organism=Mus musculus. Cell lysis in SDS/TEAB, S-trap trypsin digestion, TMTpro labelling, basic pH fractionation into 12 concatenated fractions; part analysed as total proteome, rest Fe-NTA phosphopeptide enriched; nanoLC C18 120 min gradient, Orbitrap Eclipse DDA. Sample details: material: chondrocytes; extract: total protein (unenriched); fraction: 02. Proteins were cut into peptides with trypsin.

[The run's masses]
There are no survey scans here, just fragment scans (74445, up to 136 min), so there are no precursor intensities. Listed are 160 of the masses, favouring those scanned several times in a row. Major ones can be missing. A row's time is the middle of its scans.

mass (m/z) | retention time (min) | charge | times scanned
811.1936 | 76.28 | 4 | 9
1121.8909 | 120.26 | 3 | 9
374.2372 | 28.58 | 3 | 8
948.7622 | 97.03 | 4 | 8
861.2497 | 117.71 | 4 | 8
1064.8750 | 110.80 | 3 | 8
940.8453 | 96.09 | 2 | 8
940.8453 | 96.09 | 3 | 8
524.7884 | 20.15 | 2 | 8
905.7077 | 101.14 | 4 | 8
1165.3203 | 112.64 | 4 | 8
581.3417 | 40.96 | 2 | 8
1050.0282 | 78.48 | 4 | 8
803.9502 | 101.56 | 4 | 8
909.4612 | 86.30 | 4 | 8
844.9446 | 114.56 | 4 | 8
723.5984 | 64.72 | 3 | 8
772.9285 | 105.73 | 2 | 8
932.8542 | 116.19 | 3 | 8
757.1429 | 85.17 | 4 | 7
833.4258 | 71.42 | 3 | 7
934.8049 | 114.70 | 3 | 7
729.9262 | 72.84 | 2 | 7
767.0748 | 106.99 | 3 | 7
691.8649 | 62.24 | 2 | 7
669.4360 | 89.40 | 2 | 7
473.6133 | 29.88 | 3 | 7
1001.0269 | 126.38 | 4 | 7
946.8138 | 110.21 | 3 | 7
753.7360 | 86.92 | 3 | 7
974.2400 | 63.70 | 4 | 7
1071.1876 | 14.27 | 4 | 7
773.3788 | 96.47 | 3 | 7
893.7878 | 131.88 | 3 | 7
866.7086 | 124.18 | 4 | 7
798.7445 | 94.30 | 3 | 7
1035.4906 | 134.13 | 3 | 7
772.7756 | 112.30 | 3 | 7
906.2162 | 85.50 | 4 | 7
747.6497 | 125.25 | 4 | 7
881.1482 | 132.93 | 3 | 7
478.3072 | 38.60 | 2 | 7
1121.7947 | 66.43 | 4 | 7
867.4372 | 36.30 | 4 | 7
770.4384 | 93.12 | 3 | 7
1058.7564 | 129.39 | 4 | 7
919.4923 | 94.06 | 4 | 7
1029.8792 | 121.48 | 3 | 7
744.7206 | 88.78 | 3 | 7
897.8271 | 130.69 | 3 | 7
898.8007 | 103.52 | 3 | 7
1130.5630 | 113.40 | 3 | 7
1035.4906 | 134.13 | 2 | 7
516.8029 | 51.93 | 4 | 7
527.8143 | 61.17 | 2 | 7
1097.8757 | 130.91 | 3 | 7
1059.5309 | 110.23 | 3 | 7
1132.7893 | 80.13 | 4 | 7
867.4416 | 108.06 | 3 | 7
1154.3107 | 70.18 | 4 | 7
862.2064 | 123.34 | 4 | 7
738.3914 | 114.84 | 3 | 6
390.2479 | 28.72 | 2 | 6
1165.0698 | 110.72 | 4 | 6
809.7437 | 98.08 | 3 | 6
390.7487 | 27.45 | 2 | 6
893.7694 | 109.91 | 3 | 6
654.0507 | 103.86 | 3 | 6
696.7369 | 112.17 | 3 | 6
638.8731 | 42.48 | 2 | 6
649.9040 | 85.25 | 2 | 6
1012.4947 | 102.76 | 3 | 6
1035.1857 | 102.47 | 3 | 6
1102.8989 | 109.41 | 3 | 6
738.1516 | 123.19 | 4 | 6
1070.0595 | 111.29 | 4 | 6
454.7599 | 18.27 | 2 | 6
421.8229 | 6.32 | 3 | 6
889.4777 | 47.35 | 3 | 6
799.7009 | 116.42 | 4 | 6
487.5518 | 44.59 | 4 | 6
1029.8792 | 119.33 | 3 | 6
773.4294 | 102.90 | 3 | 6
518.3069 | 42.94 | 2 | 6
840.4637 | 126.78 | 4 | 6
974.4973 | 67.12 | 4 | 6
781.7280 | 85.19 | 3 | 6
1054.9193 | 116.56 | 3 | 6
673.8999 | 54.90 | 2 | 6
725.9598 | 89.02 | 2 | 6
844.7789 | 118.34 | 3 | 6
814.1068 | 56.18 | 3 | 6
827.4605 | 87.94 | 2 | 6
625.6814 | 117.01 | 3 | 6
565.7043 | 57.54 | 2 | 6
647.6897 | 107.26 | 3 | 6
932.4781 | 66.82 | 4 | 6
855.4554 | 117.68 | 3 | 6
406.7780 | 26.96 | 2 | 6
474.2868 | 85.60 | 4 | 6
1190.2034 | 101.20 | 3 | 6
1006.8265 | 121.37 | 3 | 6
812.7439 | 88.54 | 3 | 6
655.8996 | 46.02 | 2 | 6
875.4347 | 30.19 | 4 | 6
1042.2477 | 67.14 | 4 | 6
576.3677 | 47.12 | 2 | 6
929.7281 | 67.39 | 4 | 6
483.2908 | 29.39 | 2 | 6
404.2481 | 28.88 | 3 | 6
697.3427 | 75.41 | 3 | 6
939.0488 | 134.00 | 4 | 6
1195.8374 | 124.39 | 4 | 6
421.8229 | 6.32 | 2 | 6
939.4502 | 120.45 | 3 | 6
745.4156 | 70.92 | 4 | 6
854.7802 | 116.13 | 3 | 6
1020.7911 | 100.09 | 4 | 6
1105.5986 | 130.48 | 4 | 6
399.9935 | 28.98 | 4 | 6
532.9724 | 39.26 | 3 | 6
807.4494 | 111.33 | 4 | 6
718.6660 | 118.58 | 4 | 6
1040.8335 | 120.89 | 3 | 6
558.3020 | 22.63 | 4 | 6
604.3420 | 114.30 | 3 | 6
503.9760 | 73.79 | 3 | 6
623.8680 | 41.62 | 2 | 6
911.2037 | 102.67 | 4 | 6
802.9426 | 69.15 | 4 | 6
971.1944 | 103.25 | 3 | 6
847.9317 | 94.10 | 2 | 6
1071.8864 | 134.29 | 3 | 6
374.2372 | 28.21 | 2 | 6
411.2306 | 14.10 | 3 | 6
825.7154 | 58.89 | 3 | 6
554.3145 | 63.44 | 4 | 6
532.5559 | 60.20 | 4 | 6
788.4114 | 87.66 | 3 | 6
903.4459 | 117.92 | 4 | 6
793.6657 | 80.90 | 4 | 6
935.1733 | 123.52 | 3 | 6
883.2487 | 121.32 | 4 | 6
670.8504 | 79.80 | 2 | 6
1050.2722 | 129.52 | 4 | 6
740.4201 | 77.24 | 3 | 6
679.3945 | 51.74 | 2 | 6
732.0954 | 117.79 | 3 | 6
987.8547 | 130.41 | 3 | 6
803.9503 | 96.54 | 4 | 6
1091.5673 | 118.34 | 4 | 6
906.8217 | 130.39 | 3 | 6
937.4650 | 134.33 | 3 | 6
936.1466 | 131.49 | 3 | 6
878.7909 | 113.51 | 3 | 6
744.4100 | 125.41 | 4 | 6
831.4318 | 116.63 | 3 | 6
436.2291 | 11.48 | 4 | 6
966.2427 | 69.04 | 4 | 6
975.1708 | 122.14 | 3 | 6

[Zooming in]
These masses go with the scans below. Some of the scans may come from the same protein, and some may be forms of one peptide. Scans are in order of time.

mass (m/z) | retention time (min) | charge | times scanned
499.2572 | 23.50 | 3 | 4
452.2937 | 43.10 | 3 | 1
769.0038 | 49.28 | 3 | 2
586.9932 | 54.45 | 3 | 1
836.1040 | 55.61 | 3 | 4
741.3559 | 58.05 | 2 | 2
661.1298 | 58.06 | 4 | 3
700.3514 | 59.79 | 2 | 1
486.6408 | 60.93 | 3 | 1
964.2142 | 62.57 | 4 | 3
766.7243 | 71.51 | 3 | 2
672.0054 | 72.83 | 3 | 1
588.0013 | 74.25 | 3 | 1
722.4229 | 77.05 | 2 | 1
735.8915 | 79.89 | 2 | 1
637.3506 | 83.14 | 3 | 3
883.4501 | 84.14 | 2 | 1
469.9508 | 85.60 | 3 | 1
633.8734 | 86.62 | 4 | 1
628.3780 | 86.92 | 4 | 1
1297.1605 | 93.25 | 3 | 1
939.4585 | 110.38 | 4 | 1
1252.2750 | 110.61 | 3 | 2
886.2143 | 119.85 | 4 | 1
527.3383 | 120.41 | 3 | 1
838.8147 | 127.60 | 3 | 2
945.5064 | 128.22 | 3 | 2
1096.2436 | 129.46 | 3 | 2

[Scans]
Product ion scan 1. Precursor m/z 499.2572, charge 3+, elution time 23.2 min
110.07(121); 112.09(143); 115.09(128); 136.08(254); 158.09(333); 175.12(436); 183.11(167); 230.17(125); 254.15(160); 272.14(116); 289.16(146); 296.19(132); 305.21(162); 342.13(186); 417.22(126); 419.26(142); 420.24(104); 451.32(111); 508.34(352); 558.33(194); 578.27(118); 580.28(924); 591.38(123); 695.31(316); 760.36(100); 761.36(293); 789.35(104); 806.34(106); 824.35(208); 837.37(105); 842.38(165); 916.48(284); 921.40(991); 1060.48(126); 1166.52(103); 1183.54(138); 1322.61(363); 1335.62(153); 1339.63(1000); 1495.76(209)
Candidates: no peptide assigned

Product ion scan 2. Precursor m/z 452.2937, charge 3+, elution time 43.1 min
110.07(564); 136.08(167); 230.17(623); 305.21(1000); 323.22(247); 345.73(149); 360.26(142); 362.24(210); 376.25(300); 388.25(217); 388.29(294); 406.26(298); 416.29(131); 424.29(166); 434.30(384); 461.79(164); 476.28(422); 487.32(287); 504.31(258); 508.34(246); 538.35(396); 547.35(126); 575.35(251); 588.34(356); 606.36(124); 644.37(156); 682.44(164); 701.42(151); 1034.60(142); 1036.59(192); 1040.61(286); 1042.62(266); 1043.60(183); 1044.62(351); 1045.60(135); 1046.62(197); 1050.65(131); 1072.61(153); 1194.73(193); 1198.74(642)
Candidates: {"(+304.21)-RGSIVSK(+304.21)": 0.60, "none of these": 0.40}
Source protein: Phosphoribosyl pyrophosphate synthase-associated protein 2 (Prpsap2, Q8R574), if the peptide is right
Annotation: 538.35 y(2), 434.30 y(1)-NH3, 588.34 b(3)-NH3, 701.42 b(4)-NH3, 305.21 tag ion

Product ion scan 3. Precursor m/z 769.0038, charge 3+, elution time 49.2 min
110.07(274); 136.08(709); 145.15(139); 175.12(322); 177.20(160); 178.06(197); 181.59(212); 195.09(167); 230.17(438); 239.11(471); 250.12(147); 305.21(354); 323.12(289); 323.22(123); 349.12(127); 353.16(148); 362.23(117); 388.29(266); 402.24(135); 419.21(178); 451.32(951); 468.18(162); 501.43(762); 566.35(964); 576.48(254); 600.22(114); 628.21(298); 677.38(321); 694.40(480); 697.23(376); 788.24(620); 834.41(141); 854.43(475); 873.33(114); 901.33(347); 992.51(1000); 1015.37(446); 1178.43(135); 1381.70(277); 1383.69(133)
Candidates: {"THNDC(+57.02)C(+57.02)INYSSVC(+57.02)QDK(+304.21)": 0.99}
Source protein: Ectonucleotide pyrophosphatase/phosphodiesterase family member 1 (Enpp1, P06802)
Annotation: 451.32 y(1), 566.35 y(2), 694.40 y(3), 854.43 y(4), 239.11 b(2), 353.16 b(3), 468.18 b(4), 628.21 b(5), 788.24 b(6), 901.33 b(7), 1015.37 b(8), 1178.43 b(9), 677.38 y(3)-NH3, 419.21 y(4)-NH3^2, 600.22 a(5), 873.33 a(7), 110.07 Imm-H, 136.08 Imm-Y, 305.21 tag ion

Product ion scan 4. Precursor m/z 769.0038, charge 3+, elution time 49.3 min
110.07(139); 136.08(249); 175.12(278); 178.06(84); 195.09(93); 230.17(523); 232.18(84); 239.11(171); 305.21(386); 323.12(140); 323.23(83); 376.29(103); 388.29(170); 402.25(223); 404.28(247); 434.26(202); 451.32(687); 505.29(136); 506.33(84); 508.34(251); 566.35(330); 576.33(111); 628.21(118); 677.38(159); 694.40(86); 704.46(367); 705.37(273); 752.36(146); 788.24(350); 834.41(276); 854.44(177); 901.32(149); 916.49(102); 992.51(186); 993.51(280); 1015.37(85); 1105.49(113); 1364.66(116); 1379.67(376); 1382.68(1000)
The same precursor as scan 3 and at about the same time. Recurring here: that scan's b(5), b(6), b(7), b(8), y(1), y(2), y(3) and y(4).
Candidates: {"THNDC(+57.02)C(+57.02)INYSSVC(+57.02)QDK(+304.21)": 0.99}
Source protein: Ectonucleotide pyrophosphatase/phosphodiesterase family member 1 (Enpp1, P06802)
Annotation: 451.32 y(1), 566.35 y(2), 694.40 y(3), 854.44 y(4), 239.11 b(2), 628.21 b(5), 788.24 b(6), 901.32 b(7), 1015.37 b(8), 677.38 y(3)-NH3, 110.07 Imm-H, 136.08 Imm-Y, 305.21 tag ion

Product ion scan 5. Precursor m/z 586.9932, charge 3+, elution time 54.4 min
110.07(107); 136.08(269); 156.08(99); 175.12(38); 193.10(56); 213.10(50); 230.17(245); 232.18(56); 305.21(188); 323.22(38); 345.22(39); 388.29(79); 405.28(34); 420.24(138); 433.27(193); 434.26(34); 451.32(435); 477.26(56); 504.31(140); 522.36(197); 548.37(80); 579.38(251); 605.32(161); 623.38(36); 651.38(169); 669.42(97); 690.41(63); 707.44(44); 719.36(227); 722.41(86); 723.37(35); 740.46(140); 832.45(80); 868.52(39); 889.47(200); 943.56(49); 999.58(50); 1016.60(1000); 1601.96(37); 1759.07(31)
Candidates: {"(+304.21)-N(+0.98)GQNLGYQGAK(+304.21)": 0.99}
Source protein: Protein-glucosylgalactosylhydroxylysine glucosidase (Pgghg, Q8BP56)
Annotation: 451.32 y(1), 522.36 y(2), 579.38 y(3), 707.44 y(4), 420.24 b(1), 477.26 b(2), 605.32 b(3), 719.36 b(4), 832.45 b(5), 889.47 b(6), 690.41 y(4)-NH3, 136.08 Imm-Y, 305.21 tag ion

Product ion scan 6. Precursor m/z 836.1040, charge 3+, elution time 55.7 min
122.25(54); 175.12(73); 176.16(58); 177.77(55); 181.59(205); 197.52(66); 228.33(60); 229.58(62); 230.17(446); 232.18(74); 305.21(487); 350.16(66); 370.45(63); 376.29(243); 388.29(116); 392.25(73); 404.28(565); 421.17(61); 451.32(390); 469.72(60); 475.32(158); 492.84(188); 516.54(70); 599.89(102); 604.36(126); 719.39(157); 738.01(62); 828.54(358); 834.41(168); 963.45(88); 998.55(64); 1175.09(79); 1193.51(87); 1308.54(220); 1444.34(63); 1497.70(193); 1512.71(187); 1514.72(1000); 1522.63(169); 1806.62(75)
Candidates: {"(+304.21)-VAEDDEDDDVDTK(+304.21)K(+304.21)": 0.99}
Source protein: Prothymosin alpha (Ptma, P26350)
Annotation: 451.32 y(1), 492.84 y(3)^2, 599.89 y(5)^2, 404.28 b(1), 475.32 b(2), 604.36 b(3), 719.39 b(4), 834.41 b(5), 963.45 b(6), 1193.51 b(8), 1308.54 b(9), 1522.63 b(11), 376.29 a(1), 305.21 tag ion

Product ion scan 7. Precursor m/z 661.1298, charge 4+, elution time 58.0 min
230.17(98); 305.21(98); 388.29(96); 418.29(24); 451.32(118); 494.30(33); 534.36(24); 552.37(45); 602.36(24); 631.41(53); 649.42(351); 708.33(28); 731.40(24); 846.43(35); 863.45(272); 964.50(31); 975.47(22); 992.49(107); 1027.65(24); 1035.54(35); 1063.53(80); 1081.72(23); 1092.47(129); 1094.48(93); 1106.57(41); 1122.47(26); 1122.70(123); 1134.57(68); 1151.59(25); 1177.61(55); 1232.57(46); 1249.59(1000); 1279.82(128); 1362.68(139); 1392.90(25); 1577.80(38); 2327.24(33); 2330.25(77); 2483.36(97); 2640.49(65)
Candidates: {"(+304.21)-RSAEDEAADLPTK(+304.21)PTK(+304.21)": 0.99}
Source protein: PEST proteolytic signal-containing nuclear protein (Pcnp, Q6P8I4)
Annotation: 451.32 y(1), 552.37 y(2), 649.42 y(3), 1081.72 y(4), 1279.82 y(6), 1392.90 y(7), 863.45 b(5), 992.49 b(6), 1063.53 b(7), 1134.57 b(8), 1249.59 b(9), 1362.68 b(10), 534.36 y(2)-H2O, 631.41 y(3)-H2O, 602.36 b(3)-NH3, 731.40 b(4)-NH3, 846.43 b(5)-NH3, 975.47 b(6)-NH3, 1232.57 b(9)-NH3, 964.50 a(6), 1035.54 a(7), 1106.57 a(8), 305.21 tag ion

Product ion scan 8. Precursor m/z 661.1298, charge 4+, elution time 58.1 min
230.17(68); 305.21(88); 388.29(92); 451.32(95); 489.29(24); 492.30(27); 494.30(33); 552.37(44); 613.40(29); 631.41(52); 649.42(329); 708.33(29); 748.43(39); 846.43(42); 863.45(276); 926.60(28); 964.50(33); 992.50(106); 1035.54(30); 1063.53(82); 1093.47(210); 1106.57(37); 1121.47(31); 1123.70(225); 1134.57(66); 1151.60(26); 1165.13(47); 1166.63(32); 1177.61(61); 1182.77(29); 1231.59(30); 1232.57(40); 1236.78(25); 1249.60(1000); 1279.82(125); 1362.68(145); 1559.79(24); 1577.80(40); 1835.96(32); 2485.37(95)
The same precursor as scan 7 and at about the same time. Recurring here: that scan's b(7), b(8), b(9), b(10), y(1), y(2), y(3) and y(6).
Candidates: {"(+304.21)-RSAEDEAADLPTK(+304.21)PTK(+304.21)": 0.99}
Source protein: PEST proteolytic signal-containing nuclear protein (Pcnp, Q6P8I4)
Annotation: 451.32 y(1), 552.37 y(2), 649.42 y(3), 1182.77 y(5), 1279.82 y(6), 748.43 b(4), 863.45 b(5), 992.50 b(6), 1063.53 b(7), 1134.57 b(8), 1249.60 b(9), 1362.68 b(10), 631.41 y(3)-H2O, 846.43 b(5)-NH3, 1231.59 b(9)-H2O, 1232.57 b(9)-NH3, 964.50 a(6), 1035.54 a(7), 1106.57 a(8), 305.21 tag ion

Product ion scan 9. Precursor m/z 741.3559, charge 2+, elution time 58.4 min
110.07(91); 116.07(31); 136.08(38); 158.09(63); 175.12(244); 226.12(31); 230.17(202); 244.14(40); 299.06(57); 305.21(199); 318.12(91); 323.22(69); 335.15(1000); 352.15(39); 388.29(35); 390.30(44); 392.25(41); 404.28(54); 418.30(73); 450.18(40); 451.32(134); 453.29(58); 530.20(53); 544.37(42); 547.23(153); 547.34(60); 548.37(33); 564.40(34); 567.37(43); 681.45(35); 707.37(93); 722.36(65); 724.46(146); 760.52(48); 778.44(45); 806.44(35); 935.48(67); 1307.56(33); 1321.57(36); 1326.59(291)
Candidates: {"(+304.21)-LEC(+57.02)VEPN(+0.98)C(+57.02)R": 0.99}
Source protein: Large ribosomal subunit protein eL42 (Rpl36a, P83882)
Annotation: 175.12 y(1), 335.15 y(2), 450.18 y(3), 547.23 y(4), 418.30 b(1), 547.34 b(2), 707.37 b(3), 806.44 b(4), 935.48 b(5), 158.09 y(1)-NH3, 318.12 y(2)-NH3, 530.20 y(4)-NH3, 390.30 a(1), 778.44 a(4), 305.21 tag ion

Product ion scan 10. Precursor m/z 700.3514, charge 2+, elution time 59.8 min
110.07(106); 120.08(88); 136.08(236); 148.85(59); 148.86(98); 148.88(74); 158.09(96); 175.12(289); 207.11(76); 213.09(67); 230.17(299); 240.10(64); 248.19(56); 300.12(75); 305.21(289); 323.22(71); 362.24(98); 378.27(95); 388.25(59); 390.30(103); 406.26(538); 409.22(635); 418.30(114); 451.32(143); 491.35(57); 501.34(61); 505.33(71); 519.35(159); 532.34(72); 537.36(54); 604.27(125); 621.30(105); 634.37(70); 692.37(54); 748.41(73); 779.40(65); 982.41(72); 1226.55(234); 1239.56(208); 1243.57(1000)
Candidates: {"(+304.21)-LNC(+57.02)SPDSFR": 0.99}
Source protein: SEC24 homolog B, COPII coat complex component (Sec24b, Q80ZX0)
Annotation: 175.12 y(1), 409.22 y(3), 621.30 y(5), 982.41 y(8), 418.30 b(1), 532.34 b(2), 692.37 b(3), 779.40 b(4), 158.09 y(1)-NH3, 604.27 y(5)-NH3, 390.30 a(1), 300.12 internal SPD, 120.08 Imm-F, 305.21 tag ion

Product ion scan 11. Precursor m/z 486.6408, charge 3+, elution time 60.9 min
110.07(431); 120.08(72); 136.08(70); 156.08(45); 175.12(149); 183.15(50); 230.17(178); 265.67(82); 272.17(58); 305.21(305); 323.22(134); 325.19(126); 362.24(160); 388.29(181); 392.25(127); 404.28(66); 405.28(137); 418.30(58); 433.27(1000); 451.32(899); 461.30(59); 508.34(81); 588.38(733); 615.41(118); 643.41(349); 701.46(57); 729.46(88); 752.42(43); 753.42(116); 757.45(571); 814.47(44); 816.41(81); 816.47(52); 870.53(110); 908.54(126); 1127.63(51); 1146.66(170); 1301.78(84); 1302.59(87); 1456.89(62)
Candidates: {"(+304.21)-GAPLNIHK(+304.21)": 0.99}
Source protein: TBC1 domain family member 5 (Tbc1d5, Q80XQ2)
Annotation: 451.32 y(1), 588.38 y(2), 701.46 y(3), 362.24 b(1), 433.27 b(2), 643.41 b(4), 757.45 b(5), 870.53 b(6), 405.28 a(2), 615.41 a(4), 729.46 precursor^2, 325.19 internal PLN, 110.07 Imm-H, 305.21 tag ion

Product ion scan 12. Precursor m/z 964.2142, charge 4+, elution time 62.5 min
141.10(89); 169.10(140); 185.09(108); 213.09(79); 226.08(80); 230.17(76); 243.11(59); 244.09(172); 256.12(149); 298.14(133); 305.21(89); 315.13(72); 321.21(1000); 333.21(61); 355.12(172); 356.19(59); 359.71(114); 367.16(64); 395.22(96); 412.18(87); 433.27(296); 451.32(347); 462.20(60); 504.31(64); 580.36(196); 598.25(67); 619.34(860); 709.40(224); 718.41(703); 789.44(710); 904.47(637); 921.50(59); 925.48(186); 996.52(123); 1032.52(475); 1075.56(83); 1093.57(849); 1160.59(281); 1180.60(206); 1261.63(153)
Candidates: {"(+304.21)-QADVADQQTTELPAENGETENQSPASEEEK(+304.21)": 0.99}
Source protein: Non-histone chromosomal protein HMG-14 (Hmgn1, P18608)
Annotation: 451.32 y(1), 580.36 y(2), 709.40 y(3), 925.48 y(5), 996.52 y(6), 1093.57 y(7), 1180.60 y(8), 433.27 b(1), 504.31 b(2), 619.34 b(3), 718.41 b(4), 789.44 b(5), 904.47 b(6), 1032.52 b(7), 1160.59 b(8), 1261.63 b(9), 1075.56 y(7)-H2O, 141.10 internal PA-CO, 169.10 internal PA, 185.09 internal SP, 243.11 internal NQ, 244.09 internal DQ, 298.14 internal PAE, 315.13 internal ADQ, 412.18 internal PAEN, 598.25 internal PAENGE, 305.21 tag ion

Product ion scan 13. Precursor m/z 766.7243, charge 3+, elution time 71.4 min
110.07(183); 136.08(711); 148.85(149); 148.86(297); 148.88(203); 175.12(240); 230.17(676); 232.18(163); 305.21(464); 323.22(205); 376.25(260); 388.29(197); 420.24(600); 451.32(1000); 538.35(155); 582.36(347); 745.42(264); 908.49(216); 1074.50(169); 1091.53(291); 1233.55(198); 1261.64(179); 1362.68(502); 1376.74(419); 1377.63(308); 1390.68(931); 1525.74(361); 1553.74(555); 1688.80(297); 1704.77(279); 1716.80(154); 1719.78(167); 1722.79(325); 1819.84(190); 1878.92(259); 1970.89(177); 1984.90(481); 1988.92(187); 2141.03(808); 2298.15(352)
Candidates: {"(+304.21)-DQREEELGEYYMK(+304.21)": 0.99}
Source protein: Transcription elongation factor SPT5 (Supt5h, O55201)
Annotation: 451.32 y(1), 582.36 y(2), 745.42 y(3), 908.49 y(4), 1878.92 y(12), 420.24 b(1), 1091.53 b(6), 1261.64 b(8), 1390.68 b(9), 1553.74 b(10), 1716.80 b(11), 1074.50 b(6)-NH3, 1362.68 a(9), 1525.74 a(10), 1688.80 a(11), 2298.15 precursor, 136.08 Imm-Y, 305.21 tag ion

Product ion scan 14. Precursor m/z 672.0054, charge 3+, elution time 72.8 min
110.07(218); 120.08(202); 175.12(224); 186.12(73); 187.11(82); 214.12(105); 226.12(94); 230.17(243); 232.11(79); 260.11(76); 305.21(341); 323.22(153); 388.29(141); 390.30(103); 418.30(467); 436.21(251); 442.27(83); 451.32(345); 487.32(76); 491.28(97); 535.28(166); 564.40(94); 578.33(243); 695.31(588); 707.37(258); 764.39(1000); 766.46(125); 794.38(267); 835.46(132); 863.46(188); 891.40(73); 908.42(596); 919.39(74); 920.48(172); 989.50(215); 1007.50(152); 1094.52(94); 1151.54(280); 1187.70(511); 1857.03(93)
Candidates: {"(+304.21)-LC(+57.02)EGVGSVNVC(+57.02)VSSSR": 0.99}
Annotation: 175.12 y(1), 436.21 y(4), 535.28 y(5), 695.31 y(6), 794.38 y(7), 908.42 y(8), 1094.52 y(10), 1151.54 y(11), 418.30 b(1), 578.33 b(2), 707.37 b(3), 764.39 b(4), 863.46 b(5), 920.48 b(6), 891.40 y(8)-NH3, 989.50 b(7)-H2O, 390.30 a(1), 835.46 a(5), 1007.50 precursor^2, 186.12 internal VN-CO, 187.11 internal SV, 214.12 internal VN, 232.11 internal VC(+57.02)-CO, 260.11 internal VC(+57.02), 305.21 tag ion

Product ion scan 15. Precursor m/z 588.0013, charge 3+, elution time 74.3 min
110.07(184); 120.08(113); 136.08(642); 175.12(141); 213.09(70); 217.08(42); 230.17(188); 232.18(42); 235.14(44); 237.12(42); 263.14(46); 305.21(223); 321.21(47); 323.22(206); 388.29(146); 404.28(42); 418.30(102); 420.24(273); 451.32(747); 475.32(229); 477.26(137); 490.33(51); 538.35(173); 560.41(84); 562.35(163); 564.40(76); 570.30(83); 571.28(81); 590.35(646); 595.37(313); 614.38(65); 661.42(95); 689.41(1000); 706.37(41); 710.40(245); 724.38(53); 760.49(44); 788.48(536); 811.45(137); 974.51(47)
Candidates: {"(+304.21)-N(+0.98)GIVVYTDGSK(+304.21)": 0.99}
Source protein: Putative gag-pol protein (gag-pol, A0A346I7J8)
Annotation: 451.32 y(1), 538.35 y(2), 595.37 y(3), 710.40 y(4), 811.45 y(5), 974.51 y(6), 420.24 b(1), 477.26 b(2), 590.35 b(3), 689.41 b(4), 788.48 b(5), 562.35 a(3), 661.42 a(4), 760.49 a(5), 217.08 internal TD, 235.14 internal VY-CO, 263.14 internal VY, 136.08 Imm-Y, 305.21 tag ion

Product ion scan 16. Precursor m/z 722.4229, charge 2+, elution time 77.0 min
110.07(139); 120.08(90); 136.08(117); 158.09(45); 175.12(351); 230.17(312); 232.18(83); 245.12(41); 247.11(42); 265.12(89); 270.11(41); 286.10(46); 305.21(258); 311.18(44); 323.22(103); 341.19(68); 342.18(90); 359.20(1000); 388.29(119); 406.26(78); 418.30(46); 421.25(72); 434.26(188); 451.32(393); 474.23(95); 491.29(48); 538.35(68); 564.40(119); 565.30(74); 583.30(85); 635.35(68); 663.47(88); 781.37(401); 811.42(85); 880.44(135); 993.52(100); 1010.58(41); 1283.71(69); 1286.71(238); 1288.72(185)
Candidates: {"(+304.21)-EMTDVLK(+304.21)": 0.98}
Source protein: Transcription elongation factor SPT5 (Supt5h, O55201)
Annotation: 451.32 y(1), 564.40 y(2), 663.47 y(3), 1010.58 y(6), 434.26 b(1), 565.30 b(2), 781.37 b(4), 880.44 b(5), 993.52 b(6), 406.26 a(1), 305.21 tag ion

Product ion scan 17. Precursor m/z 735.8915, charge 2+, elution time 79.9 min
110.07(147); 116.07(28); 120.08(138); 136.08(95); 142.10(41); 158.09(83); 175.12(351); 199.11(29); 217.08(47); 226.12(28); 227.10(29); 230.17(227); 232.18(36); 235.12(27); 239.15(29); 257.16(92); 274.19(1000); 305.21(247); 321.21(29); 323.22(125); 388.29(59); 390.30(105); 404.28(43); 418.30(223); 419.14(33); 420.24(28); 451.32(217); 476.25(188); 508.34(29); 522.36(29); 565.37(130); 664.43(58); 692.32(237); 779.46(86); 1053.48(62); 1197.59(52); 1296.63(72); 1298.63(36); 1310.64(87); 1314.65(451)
Candidates: {"(+304.21)-LFVDTDSDVR": 0.99}
Source protein: Uridine-cytidine kinase 1 (Uck1, P52623)
Annotation: 175.12 y(1), 274.19 y(2), 476.25 y(4), 692.32 y(6), 1053.48 y(9), 418.30 b(1), 565.37 b(2), 664.43 b(3), 779.46 b(4), 1197.59 b(8), 158.09 y(1)-NH3, 257.16 y(2)-NH3, 390.30 a(1), 217.08 internal DT, 419.14 internal DTDS, 120.08 Imm-F, 305.21 tag ion

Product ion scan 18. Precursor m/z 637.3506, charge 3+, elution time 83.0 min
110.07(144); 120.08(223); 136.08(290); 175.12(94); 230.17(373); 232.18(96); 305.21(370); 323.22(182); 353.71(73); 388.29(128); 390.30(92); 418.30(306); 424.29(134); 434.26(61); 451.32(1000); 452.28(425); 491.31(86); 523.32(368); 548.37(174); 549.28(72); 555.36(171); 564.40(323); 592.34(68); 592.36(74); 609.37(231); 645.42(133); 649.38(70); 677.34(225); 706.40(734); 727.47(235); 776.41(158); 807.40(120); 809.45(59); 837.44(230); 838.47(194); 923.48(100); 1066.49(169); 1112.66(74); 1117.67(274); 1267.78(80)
Candidates: {"(+304.21)-SVTGGMC(+57.02)SVYLK(+304.21)": 0.99}
Source protein: Transcription elongation factor SPT5 (Supt5h, O55201)
Annotation: 451.32 y(1), 564.40 y(2), 727.47 y(3), 491.31 b(2), 592.36 b(3), 649.38 b(4), 706.40 b(5), 837.44 b(6), 1066.49 b(8)-H2O, 809.45 a(6), 136.08 Imm-Y, 305.21 tag ion

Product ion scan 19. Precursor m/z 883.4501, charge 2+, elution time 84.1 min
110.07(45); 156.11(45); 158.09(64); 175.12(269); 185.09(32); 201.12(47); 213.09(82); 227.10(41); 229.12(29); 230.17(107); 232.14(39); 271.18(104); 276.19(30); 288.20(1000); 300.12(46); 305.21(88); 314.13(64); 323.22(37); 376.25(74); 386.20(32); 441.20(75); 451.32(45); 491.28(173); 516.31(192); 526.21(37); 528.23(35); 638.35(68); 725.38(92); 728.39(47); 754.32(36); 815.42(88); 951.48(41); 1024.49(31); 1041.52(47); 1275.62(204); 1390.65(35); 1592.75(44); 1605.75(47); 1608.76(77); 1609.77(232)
Candidates: {"(+304.21)-ADFSPESPDLDLR": 0.99}
Source protein: Protein-glucosylgalactosylhydroxylysine glucosidase (Pgghg, Q8BP56)
Annotation: 175.12 y(1), 288.20 y(2), 516.31 y(4), 728.39 y(6), 815.42 y(7), 1041.52 y(9), 1275.62 y(11), 1390.65 y(12), 376.25 b(1), 491.28 b(2), 638.35 b(3), 725.38 b(4), 951.48 b(6), 158.09 y(1)-NH3, 271.18 y(2)-NH3, 386.20 y(3)-NH3, 1024.49 y(9)-NH3, 185.09 internal SP, 201.12 internal DL-CO, 213.09 internal PD, 227.10 internal PE, 229.12 internal DL, 300.12 internal SPD, 314.13 internal SPE, 441.20 internal PDLD, 526.21 internal PESPD, 305.21 tag ion

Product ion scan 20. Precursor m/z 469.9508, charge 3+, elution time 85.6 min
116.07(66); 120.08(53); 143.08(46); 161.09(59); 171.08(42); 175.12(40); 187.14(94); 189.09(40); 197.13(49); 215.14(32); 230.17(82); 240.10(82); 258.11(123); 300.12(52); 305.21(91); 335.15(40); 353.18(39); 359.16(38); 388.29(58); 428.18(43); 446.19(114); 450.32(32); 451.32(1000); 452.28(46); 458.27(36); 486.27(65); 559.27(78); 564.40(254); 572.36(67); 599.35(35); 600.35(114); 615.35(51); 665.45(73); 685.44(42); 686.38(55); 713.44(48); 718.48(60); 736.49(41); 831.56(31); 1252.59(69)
Candidates: {"STEQILATLK(+304.21)": 0.99}
Source protein: Pre-mRNA-processing factor 19 (Prpf19, Q99KP6)
Annotation: 451.32 y(1), 564.40 y(2), 665.45 y(3), 736.49 y(4), 189.09 b(2), 446.19 b(4), 559.27 b(5), 718.48 y(4)-H2O, 831.56 y(5)-H2O, 171.08 b(2)-H2O, 300.12 b(3)-H2O, 428.18 b(4)-H2O, 161.09 a(2), 187.14 internal TL-CO, 197.13 internal TL-H2O, 215.14 internal TL, 240.10 internal EQ-H2O, 258.11 internal EQ, 359.16 internal TEQ, 305.21 tag ion

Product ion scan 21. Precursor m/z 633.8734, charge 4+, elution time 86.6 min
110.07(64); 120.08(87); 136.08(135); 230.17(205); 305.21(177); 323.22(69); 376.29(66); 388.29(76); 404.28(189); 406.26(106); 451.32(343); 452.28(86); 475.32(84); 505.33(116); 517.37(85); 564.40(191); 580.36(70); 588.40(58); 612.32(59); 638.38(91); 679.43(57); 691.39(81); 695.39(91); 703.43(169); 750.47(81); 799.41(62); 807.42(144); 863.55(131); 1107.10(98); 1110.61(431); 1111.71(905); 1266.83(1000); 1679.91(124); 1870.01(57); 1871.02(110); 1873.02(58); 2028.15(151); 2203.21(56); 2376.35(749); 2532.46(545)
Candidates: {"(+304.21)-LSK(+304.21)C(+57.02)TQNQTLEAVK(+304.21)": 0.25, "(+304.21)-TVPEELVK(+304.21)PEELSK(+304.21) + a sodium ion in place of a proton (+21.982 Da) (site open)": 0.05, "none of these": 0.70}
More than one sequence is compatible with the scan.
Annotation (best match): 451.32 y(1), 750.47 y(4), 863.55 y(5), 2028.15 y(12), 505.33 b(2), 2532.46 precursor, 305.21 tag ion

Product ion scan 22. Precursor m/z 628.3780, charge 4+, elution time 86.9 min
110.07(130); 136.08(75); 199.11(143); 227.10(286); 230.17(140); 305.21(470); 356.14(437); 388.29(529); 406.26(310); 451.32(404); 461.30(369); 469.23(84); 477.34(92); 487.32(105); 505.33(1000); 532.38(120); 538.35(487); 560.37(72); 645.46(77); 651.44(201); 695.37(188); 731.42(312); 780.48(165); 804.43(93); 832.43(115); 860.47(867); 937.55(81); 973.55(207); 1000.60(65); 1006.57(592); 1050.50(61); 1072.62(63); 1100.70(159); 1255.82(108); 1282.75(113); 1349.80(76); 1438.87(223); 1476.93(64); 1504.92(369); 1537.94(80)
Candidates: {"(+304.21)-TVPEELVK(+304.21)PEELSK(+304.21)": 0.99}
Source protein: Pre-mRNA-processing factor 19 (Prpf19, Q99KP6)
Annotation: 451.32 y(1), 538.35 y(2), 651.44 y(3), 780.48 y(4), 1006.57 y(6), 1438.87 y(7), 1537.94 y(8), 406.26 b(1), 505.33 b(2), 731.42 b(4), 860.47 b(5), 973.55 b(6), 1072.62 b(7), 1504.92 b(8), 487.32 b(2)-H2O, 477.34 a(2), 1476.93 a(8), 199.11 internal PE-CO, 227.10 internal PE, 356.14 internal PEE, 469.23 internal PEEL, 532.38 internal VK(+304.21), 645.46 internal LVK(+304.21), 1000.60 internal PEELVK(+304.21), 305.21 tag ion

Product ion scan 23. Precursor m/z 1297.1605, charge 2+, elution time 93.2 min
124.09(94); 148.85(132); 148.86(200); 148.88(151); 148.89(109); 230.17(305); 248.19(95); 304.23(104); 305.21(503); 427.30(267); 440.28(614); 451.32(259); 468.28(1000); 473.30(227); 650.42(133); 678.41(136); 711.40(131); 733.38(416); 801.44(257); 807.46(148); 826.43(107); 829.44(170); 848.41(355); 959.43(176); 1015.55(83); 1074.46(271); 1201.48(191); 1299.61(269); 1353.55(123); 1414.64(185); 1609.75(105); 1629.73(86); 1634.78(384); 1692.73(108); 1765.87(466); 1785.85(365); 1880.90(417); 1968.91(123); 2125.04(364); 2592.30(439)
Candidates: no peptide assigned

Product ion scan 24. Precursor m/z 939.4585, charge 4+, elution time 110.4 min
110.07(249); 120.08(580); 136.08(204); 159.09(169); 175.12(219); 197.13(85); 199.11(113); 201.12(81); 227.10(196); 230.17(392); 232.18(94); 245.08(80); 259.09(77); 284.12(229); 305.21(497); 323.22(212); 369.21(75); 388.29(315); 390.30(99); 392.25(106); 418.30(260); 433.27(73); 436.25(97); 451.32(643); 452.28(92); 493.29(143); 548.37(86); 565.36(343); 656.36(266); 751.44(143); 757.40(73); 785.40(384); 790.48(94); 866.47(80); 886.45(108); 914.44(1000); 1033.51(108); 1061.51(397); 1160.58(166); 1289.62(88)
Candidates: {"(+304.21)-STYEEFVEGTGSLDEDTSLPEGLQDWNK(+304.21)": 0.90}
Source protein: Mitochondrial inner membrane m-AAA protease component AFG3L2 (Afg3l2, Q8JZQ2)
Annotation: 451.32 y(1), 565.36 y(2), 751.44 y(3), 866.47 y(4), 392.25 b(1), 493.29 b(2), 656.36 b(3), 785.40 b(4), 914.44 b(5), 1061.51 b(6), 1160.58 b(7), 1289.62 b(8), 757.40 a(4), 886.45 a(5), 1033.51 a(6), 199.11 internal PE-CO, 201.12 internal SL, 227.10 internal PE, 245.08 internal DE, 259.09 internal EE, 284.12 internal PEG, 120.08 Imm-F, 136.08 Imm-Y, 159.09 Imm-W, 305.21 tag ion

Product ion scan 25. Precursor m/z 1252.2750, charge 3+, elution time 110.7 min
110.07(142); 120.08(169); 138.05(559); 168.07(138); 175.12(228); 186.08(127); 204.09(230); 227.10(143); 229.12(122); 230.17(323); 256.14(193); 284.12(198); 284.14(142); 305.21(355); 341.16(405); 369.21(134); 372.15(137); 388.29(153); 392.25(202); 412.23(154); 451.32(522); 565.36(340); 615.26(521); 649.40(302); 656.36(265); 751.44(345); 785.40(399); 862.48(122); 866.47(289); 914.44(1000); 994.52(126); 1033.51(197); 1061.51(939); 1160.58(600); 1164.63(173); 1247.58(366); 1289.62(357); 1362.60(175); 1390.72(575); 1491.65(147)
Same neutral mass as scan 24, in a different charge state and at about the same time. The peaks in common include that scan's b(5), b(6), b(7), b(8), y(1), y(2), y(3) and y(4).
Candidates: {"(+304.21)-STYEEFVEGTGSLDEDTSLPEGLQDWNK(+304.21)": 0.99}
Source protein: Mitochondrial inner membrane m-AAA protease component AFG3L2 (Afg3l2, Q8JZQ2)
Annotation: 451.32 y(1), 565.36 y(2), 751.44 y(3), 866.47 y(4), 994.52 y(5), 1164.63 y(7), 1390.72 y(9), 392.25 b(1), 656.36 b(3), 785.40 b(4), 914.44 b(5), 1061.51 b(6), 1160.58 b(7), 1289.62 b(8), 1033.51 a(6), 227.10 internal PE, 229.12 internal VE, 284.12 internal PEG, 120.08 Imm-F, 305.21 tag ion

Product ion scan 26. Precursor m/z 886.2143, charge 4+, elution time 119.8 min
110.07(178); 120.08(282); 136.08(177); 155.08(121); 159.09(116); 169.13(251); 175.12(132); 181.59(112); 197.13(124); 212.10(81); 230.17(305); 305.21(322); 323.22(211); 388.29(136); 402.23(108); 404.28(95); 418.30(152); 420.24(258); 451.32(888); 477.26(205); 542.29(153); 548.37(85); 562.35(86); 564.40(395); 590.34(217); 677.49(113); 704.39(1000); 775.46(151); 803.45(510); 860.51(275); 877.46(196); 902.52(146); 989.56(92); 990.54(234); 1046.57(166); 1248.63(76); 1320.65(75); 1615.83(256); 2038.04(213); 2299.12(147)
Candidates: {"(+304.21)-N(+0.98)GINVVSGPVFDFDYDGRYDSLEILK(+304.21)": 0.90}
Source protein: Ectonucleotide pyrophosphatase/phosphodiesterase family member 1 (Enpp1, P06802)
Annotation: 451.32 y(1), 564.40 y(2), 677.49 y(3), 2038.04 y(14), 1248.63 y(18)^2, 1320.65 y(20)^2, 420.24 b(1), 477.26 b(2), 590.34 b(3), 704.39 b(4), 803.45 b(5), 902.52 b(6), 989.56 b(7), 1046.57 b(8), 562.35 a(3), 775.46 a(5), 155.08 internal GP, 169.13 internal PV-CO, 197.13 internal PV, 120.08 Imm-F, 136.08 Imm-Y, 305.21 tag ion

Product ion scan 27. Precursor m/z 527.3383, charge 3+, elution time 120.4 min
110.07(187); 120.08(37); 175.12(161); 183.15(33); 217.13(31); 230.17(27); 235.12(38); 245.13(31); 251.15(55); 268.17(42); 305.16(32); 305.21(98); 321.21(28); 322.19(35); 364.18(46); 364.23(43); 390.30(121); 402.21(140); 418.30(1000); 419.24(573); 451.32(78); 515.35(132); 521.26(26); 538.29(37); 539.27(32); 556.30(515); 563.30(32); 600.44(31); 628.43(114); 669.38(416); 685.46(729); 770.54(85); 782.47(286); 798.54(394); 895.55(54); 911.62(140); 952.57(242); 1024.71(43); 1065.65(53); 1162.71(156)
Candidates: {"(+304.21)-LPLGLLLHPFR": 0.99}
Source protein: SEC24 homolog B, COPII coat complex component (Sec24b, Q80ZX0)
Annotation: 175.12 y(1), 322.19 y(2), 419.24 y(3), 556.30 y(4), 669.38 y(5), 782.47 y(6), 895.55 y(7), 952.57 y(8), 1065.65 y(9), 1162.71 y(10), 418.30 b(1), 515.35 b(2), 628.43 b(3), 685.46 b(4), 798.54 b(5), 911.62 b(6), 1024.71 b(7), 305.16 y(2)-NH3, 402.21 y(3)-NH3, 538.29 y(4)-H2O, 539.27 y(4)-NH3, 390.30 a(1), 600.44 a(3), 770.54 a(5), 217.13 internal PF-CO, 235.12 internal HP, 245.13 internal PF, 251.15 internal LH, 268.17 internal PLG, 364.23 internal LLH, 110.07 Imm-H, 120.08 Imm-F, 305.21 tag ion

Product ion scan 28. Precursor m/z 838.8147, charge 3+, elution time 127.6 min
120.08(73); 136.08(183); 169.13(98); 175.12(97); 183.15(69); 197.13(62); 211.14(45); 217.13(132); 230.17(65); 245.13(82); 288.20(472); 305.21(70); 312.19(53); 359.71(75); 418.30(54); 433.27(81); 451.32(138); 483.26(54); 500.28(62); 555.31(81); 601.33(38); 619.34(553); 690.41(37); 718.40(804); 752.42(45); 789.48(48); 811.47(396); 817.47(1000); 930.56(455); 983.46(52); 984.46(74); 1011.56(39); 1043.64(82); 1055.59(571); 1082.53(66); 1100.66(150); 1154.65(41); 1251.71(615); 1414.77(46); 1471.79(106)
Candidates: {"(+304.21)-QADVVLLGYPVPFPLTPDIR": 0.99}
Source protein: Protein-glucosylgalactosylhydroxylysine glucosidase (Pgghg, Q8BP56)
Annotation: 175.12 y(1), 288.20 y(2), 500.28 y(4), 601.33 y(5), 811.47 y(7), 1055.59 y(9), 1154.65 y(10), 1251.71 y(11), 1414.77 y(12), 1471.79 y(13), 433.27 b(1), 619.34 b(3), 718.40 b(4), 817.47 b(5), 930.56 b(6), 1043.64 b(7), 1100.66 b(8), 483.26 y(4)-NH3, 690.41 a(4), 789.48 a(5), 169.13 internal PV-CO, 183.15 internal PL-CO, 197.13 internal PV, 211.14 internal PL, 217.13 internal PF-CO, 245.13 internal PF, 312.19 internal PLT, 120.08 Imm-F, 136.08 Imm-Y, 305.21 tag ion

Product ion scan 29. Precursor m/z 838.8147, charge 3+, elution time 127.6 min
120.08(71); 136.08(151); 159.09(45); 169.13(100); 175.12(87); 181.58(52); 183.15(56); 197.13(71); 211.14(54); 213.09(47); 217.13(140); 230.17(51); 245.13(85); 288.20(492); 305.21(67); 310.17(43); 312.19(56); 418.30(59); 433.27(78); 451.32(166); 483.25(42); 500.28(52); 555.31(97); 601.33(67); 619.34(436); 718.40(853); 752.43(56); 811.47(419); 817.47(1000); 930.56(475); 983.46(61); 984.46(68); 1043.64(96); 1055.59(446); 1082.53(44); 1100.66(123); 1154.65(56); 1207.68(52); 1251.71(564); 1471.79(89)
Same precursor as scan 28 and at about the same time. The peaks in common include scan 28's y(2), y(4), y(5), y(7), y(9), y(10), y(11) and y(13).
Candidates: {"(+304.21)-QADVVLLGYPVPFPLTPDIR": 0.99}
Source protein: Protein-glucosylgalactosylhydroxylysine glucosidase (Pgghg, Q8BP56)
Annotation: 175.12 y(1), 288.20 y(2), 500.28 y(4), 601.33 y(5), 811.47 y(7), 1055.59 y(9), 1154.65 y(10), 1251.71 y(11), 1471.79 y(13), 433.27 b(1), 619.34 b(3), 718.40 b(4), 817.47 b(5), 930.56 b(6), 1043.64 b(7), 1100.66 b(8), 483.25 y(4)-NH3, 169.13 internal PV-CO, 183.15 internal PL-CO, 197.13 internal PV, 211.14 internal PL, 213.09 internal PD, 217.13 internal PF-CO, 245.13 internal PF, 312.19 internal PLT, 120.08 Imm-F, 136.08 Imm-Y, 305.21 tag ion

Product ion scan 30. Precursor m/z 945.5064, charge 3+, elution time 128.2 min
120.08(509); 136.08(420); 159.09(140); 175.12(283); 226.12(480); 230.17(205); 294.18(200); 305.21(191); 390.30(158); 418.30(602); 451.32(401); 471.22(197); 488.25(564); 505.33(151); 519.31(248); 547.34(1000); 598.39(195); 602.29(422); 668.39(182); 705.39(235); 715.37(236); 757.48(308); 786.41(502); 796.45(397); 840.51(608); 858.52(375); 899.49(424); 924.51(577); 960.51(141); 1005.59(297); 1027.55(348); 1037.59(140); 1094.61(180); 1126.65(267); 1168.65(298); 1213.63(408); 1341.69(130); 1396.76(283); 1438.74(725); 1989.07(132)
Candidates: {"(+304.21)-IEPLTFYLDPQWQLALNPSER": 0.99}
Source protein: Ectonucleotide pyrophosphatase/phosphodiesterase family member 1 (Enpp1, P06802)
Annotation: 175.12 y(1), 488.25 y(4), 602.29 y(5), 715.37 y(6), 786.41 y(7), 899.49 y(8), 1027.55 y(9), 1213.63 y(10), 1341.69 y(11), 1438.74 y(12), 418.30 b(1), 547.34 b(2), 757.48 b(4), 858.52 b(5), 1005.59 b(6), 1168.65 b(7), 1396.76 b(9), 471.22 y(4)-NH3, 840.51 b(5)-H2O, 390.30 a(1), 226.12 internal PQ, 120.08 Imm-F, 136.08 Imm-Y, 159.09 Imm-W, 305.21 tag ion
Probably co-isolated: (+304.21)-ISYQQLGAVLDDVPVQGFFK(+304.21)/3 at m/z 944.86, with 451.32 y(1), 505.33 b(2), 598.39 y(2), 668.39 b(3), 796.45 b(4), 924.51 b(5), 1037.59 b(6), 1094.61 b(7), 1126.65 y(7)

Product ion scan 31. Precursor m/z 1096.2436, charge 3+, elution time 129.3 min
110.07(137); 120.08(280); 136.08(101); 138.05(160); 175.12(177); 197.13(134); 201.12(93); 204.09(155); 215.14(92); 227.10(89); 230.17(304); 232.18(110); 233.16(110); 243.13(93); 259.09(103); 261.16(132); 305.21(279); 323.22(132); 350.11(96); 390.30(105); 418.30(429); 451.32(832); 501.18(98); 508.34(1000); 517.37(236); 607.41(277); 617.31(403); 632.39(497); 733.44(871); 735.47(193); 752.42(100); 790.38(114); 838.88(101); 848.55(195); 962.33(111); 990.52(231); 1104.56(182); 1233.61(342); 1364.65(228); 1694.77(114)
Candidates: {"(+304.21)-IVDTPC(+57.02)NEMNTDIFLEEIIQVGK(+304.21)": 0.99}
Source protein: Probable aminopeptidase NPEPL1 (Npepl1, Q6NSR8)
Annotation: 451.32 y(1), 508.34 y(2), 607.41 y(3), 735.47 y(4), 848.55 y(5), 418.30 b(1), 517.37 b(2), 632.39 b(3), 733.44 b(4), 990.52 b(6), 1104.56 b(7), 1233.61 b(8), 1364.65 b(9), 1694.77 b(12), 390.30 a(1), 215.14 internal LE-CO, 233.16 internal IF-CO, 243.13 internal LE, 259.09 internal EE, 261.16 internal IF, 501.18 internal PC(+57.02)NE, 120.08 Imm-F, 305.21 tag ion

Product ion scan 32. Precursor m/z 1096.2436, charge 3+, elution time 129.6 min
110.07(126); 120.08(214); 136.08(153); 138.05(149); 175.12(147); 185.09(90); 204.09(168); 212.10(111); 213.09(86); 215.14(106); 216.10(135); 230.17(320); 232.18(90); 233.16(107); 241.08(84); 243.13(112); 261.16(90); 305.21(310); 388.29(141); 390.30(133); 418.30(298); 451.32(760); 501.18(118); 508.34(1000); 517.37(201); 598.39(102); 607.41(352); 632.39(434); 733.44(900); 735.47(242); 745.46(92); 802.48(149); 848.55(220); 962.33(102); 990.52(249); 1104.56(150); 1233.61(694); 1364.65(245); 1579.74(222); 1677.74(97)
The same precursor as scan 31 and at about the same time. Recurring here: that scan's b(7), b(8), b(9), y(1), y(2), y(3), y(4) and y(5).
Candidates: {"(+304.21)-IVDTPC(+57.02)NEMNTDIFLEEIIQVGK(+304.21)": 0.99}
Source protein: Probable aminopeptidase NPEPL1 (Npepl1, Q6NSR8)
Annotation: 451.32 y(1), 508.34 y(2), 607.41 y(3), 735.47 y(4), 848.55 y(5), 418.30 b(1), 517.37 b(2), 632.39 b(3), 733.44 b(4), 990.52 b(6), 1104.56 b(7), 1233.61 b(8), 1364.65 b(9), 1579.74 b(11), 1677.74 b(12)-NH3, 390.30 a(1), 215.14 internal LE-CO, 216.10 internal NT, 233.16 internal IF-CO, 243.13 internal LE, 261.16 internal IF, 501.18 internal PC(+57.02)NE, 120.08 Imm-F, 305.21 tag ion

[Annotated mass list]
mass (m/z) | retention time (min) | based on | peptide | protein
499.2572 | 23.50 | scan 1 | unassigned | -
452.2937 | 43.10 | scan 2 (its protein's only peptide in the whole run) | (+304.21)-RGSIVSK(+304.21) (uncertain) | Prpsap2, if the peptide is right (rests on one peptide)
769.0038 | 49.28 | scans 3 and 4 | THNDC(+57.02)C(+57.02)INYSSVC(+57.02)QDK(+304.21) | Enpp1
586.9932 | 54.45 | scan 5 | (+304.21)-N(+0.98)GQNLGYQGAK(+304.21) | Pgghg
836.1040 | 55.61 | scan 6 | (+304.21)-VAEDDEDDDVDTK(+304.21)K(+304.21) | Ptma
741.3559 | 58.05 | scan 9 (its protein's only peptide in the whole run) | (+304.21)-LEC(+57.02)VEPN(+0.98)C(+57.02)R | Rpl36a (rests on one peptide)
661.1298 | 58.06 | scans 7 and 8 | (+304.21)-RSAEDEAADLPTK(+304.21)PTK(+304.21) | Pcnp
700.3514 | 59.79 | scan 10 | (+304.21)-LNC(+57.02)SPDSFR | Sec24b
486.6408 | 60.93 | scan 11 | (+304.21)-GAPLNIHK(+304.21) | Tbc1d5
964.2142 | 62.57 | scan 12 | (+304.21)-QADVADQQTTELPAENGETENQSPASEEEK(+304.21) | Hmgn1
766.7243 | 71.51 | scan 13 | (+304.21)-DQREEELGEYYMK(+304.21) | Supt5h
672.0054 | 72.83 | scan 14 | (+304.21)-LC(+57.02)EGVGSVNVC(+57.02)VSSSR | -
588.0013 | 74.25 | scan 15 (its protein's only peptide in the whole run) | (+304.21)-N(+0.98)GIVVYTDGSK(+304.21) | gag-pol (rests on one peptide)
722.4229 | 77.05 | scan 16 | (+304.21)-EMTDVLK(+304.21) | Supt5h
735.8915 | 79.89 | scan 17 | (+304.21)-LFVDTDSDVR | Uck1
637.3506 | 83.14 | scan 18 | (+304.21)-SVTGGMC(+57.02)SVYLK(+304.21) | Supt5h
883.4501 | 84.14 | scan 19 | (+304.21)-ADFSPESPDLDLR | Pgghg
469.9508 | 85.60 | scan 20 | STEQILATLK(+304.21) | Prpf19
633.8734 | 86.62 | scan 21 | (+304.21)-LSK(+304.21)C(+57.02)TQNQTLEAVK(+304.21) (only a guess) | -
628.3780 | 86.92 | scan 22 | (+304.21)-TVPEELVK(+304.21)PEELSK(+304.21) | Prpf19
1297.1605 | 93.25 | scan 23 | unassigned | -
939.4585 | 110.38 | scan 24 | (+304.21)-STYEEFVEGTGSLDEDTSLPEGLQDWNK(+304.21) | Afg3l2
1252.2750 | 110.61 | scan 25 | (+304.21)-STYEEFVEGTGSLDEDTSLPEGLQDWNK(+304.21) | Afg3l2
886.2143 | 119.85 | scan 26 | (+304.21)-N(+0.98)GINVVSGPVFDFDYDGRYDSLEILK(+304.21) | Enpp1
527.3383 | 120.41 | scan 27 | (+304.21)-LPLGLLLHPFR | Sec24b
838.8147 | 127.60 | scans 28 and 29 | (+304.21)-QADVVLLGYPVPFPLTPDIR | Pgghg
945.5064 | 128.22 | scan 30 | (+304.21)-IEPLTFYLDPQWQLALNPSER | Enpp1
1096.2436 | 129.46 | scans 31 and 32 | (+304.21)-IVDTPC(+57.02)NEMNTDIFLEEIIQVGK(+304.21) | Npepl1

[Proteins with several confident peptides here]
- Scans 3, 4, 26 and 30: 3 peptides of Ectonucleotide pyrophosphatase/phosphodiesterase family member 1 (Enpp1, P06802). These scans cover residues 154-169, 489-509 and 770-795 of its 906 residues.
- Scans 5, 19, 28 and 29: 3 peptides of Protein-glucosylgalactosylhydroxylysine glucosidase (Pgghg, Q8BP56). These scans cover residues 135-147, 334-344 and 498-517 of its 690 residues.
- Scans 10 and 27: 2 peptides of SEC24 homolog B, COPII coat complex component (Sec24b, Q80ZX0). These scans cover residues 536-544 and 562-572 of its 1251 residues.
- Scans 13, 16 and 18: 3 peptides of Transcription elongation factor SPT5 (Supt5h, O55201). These scans cover residues 129-141, 257-263 and 1000-1011 of its 1082 residues.
- Scans 20 and 22: 2 peptides of Pre-mRNA-processing factor 19 (Prpf19, Q99KP6). These scans cover residues 193-206 and 252-261 of its 504 residues.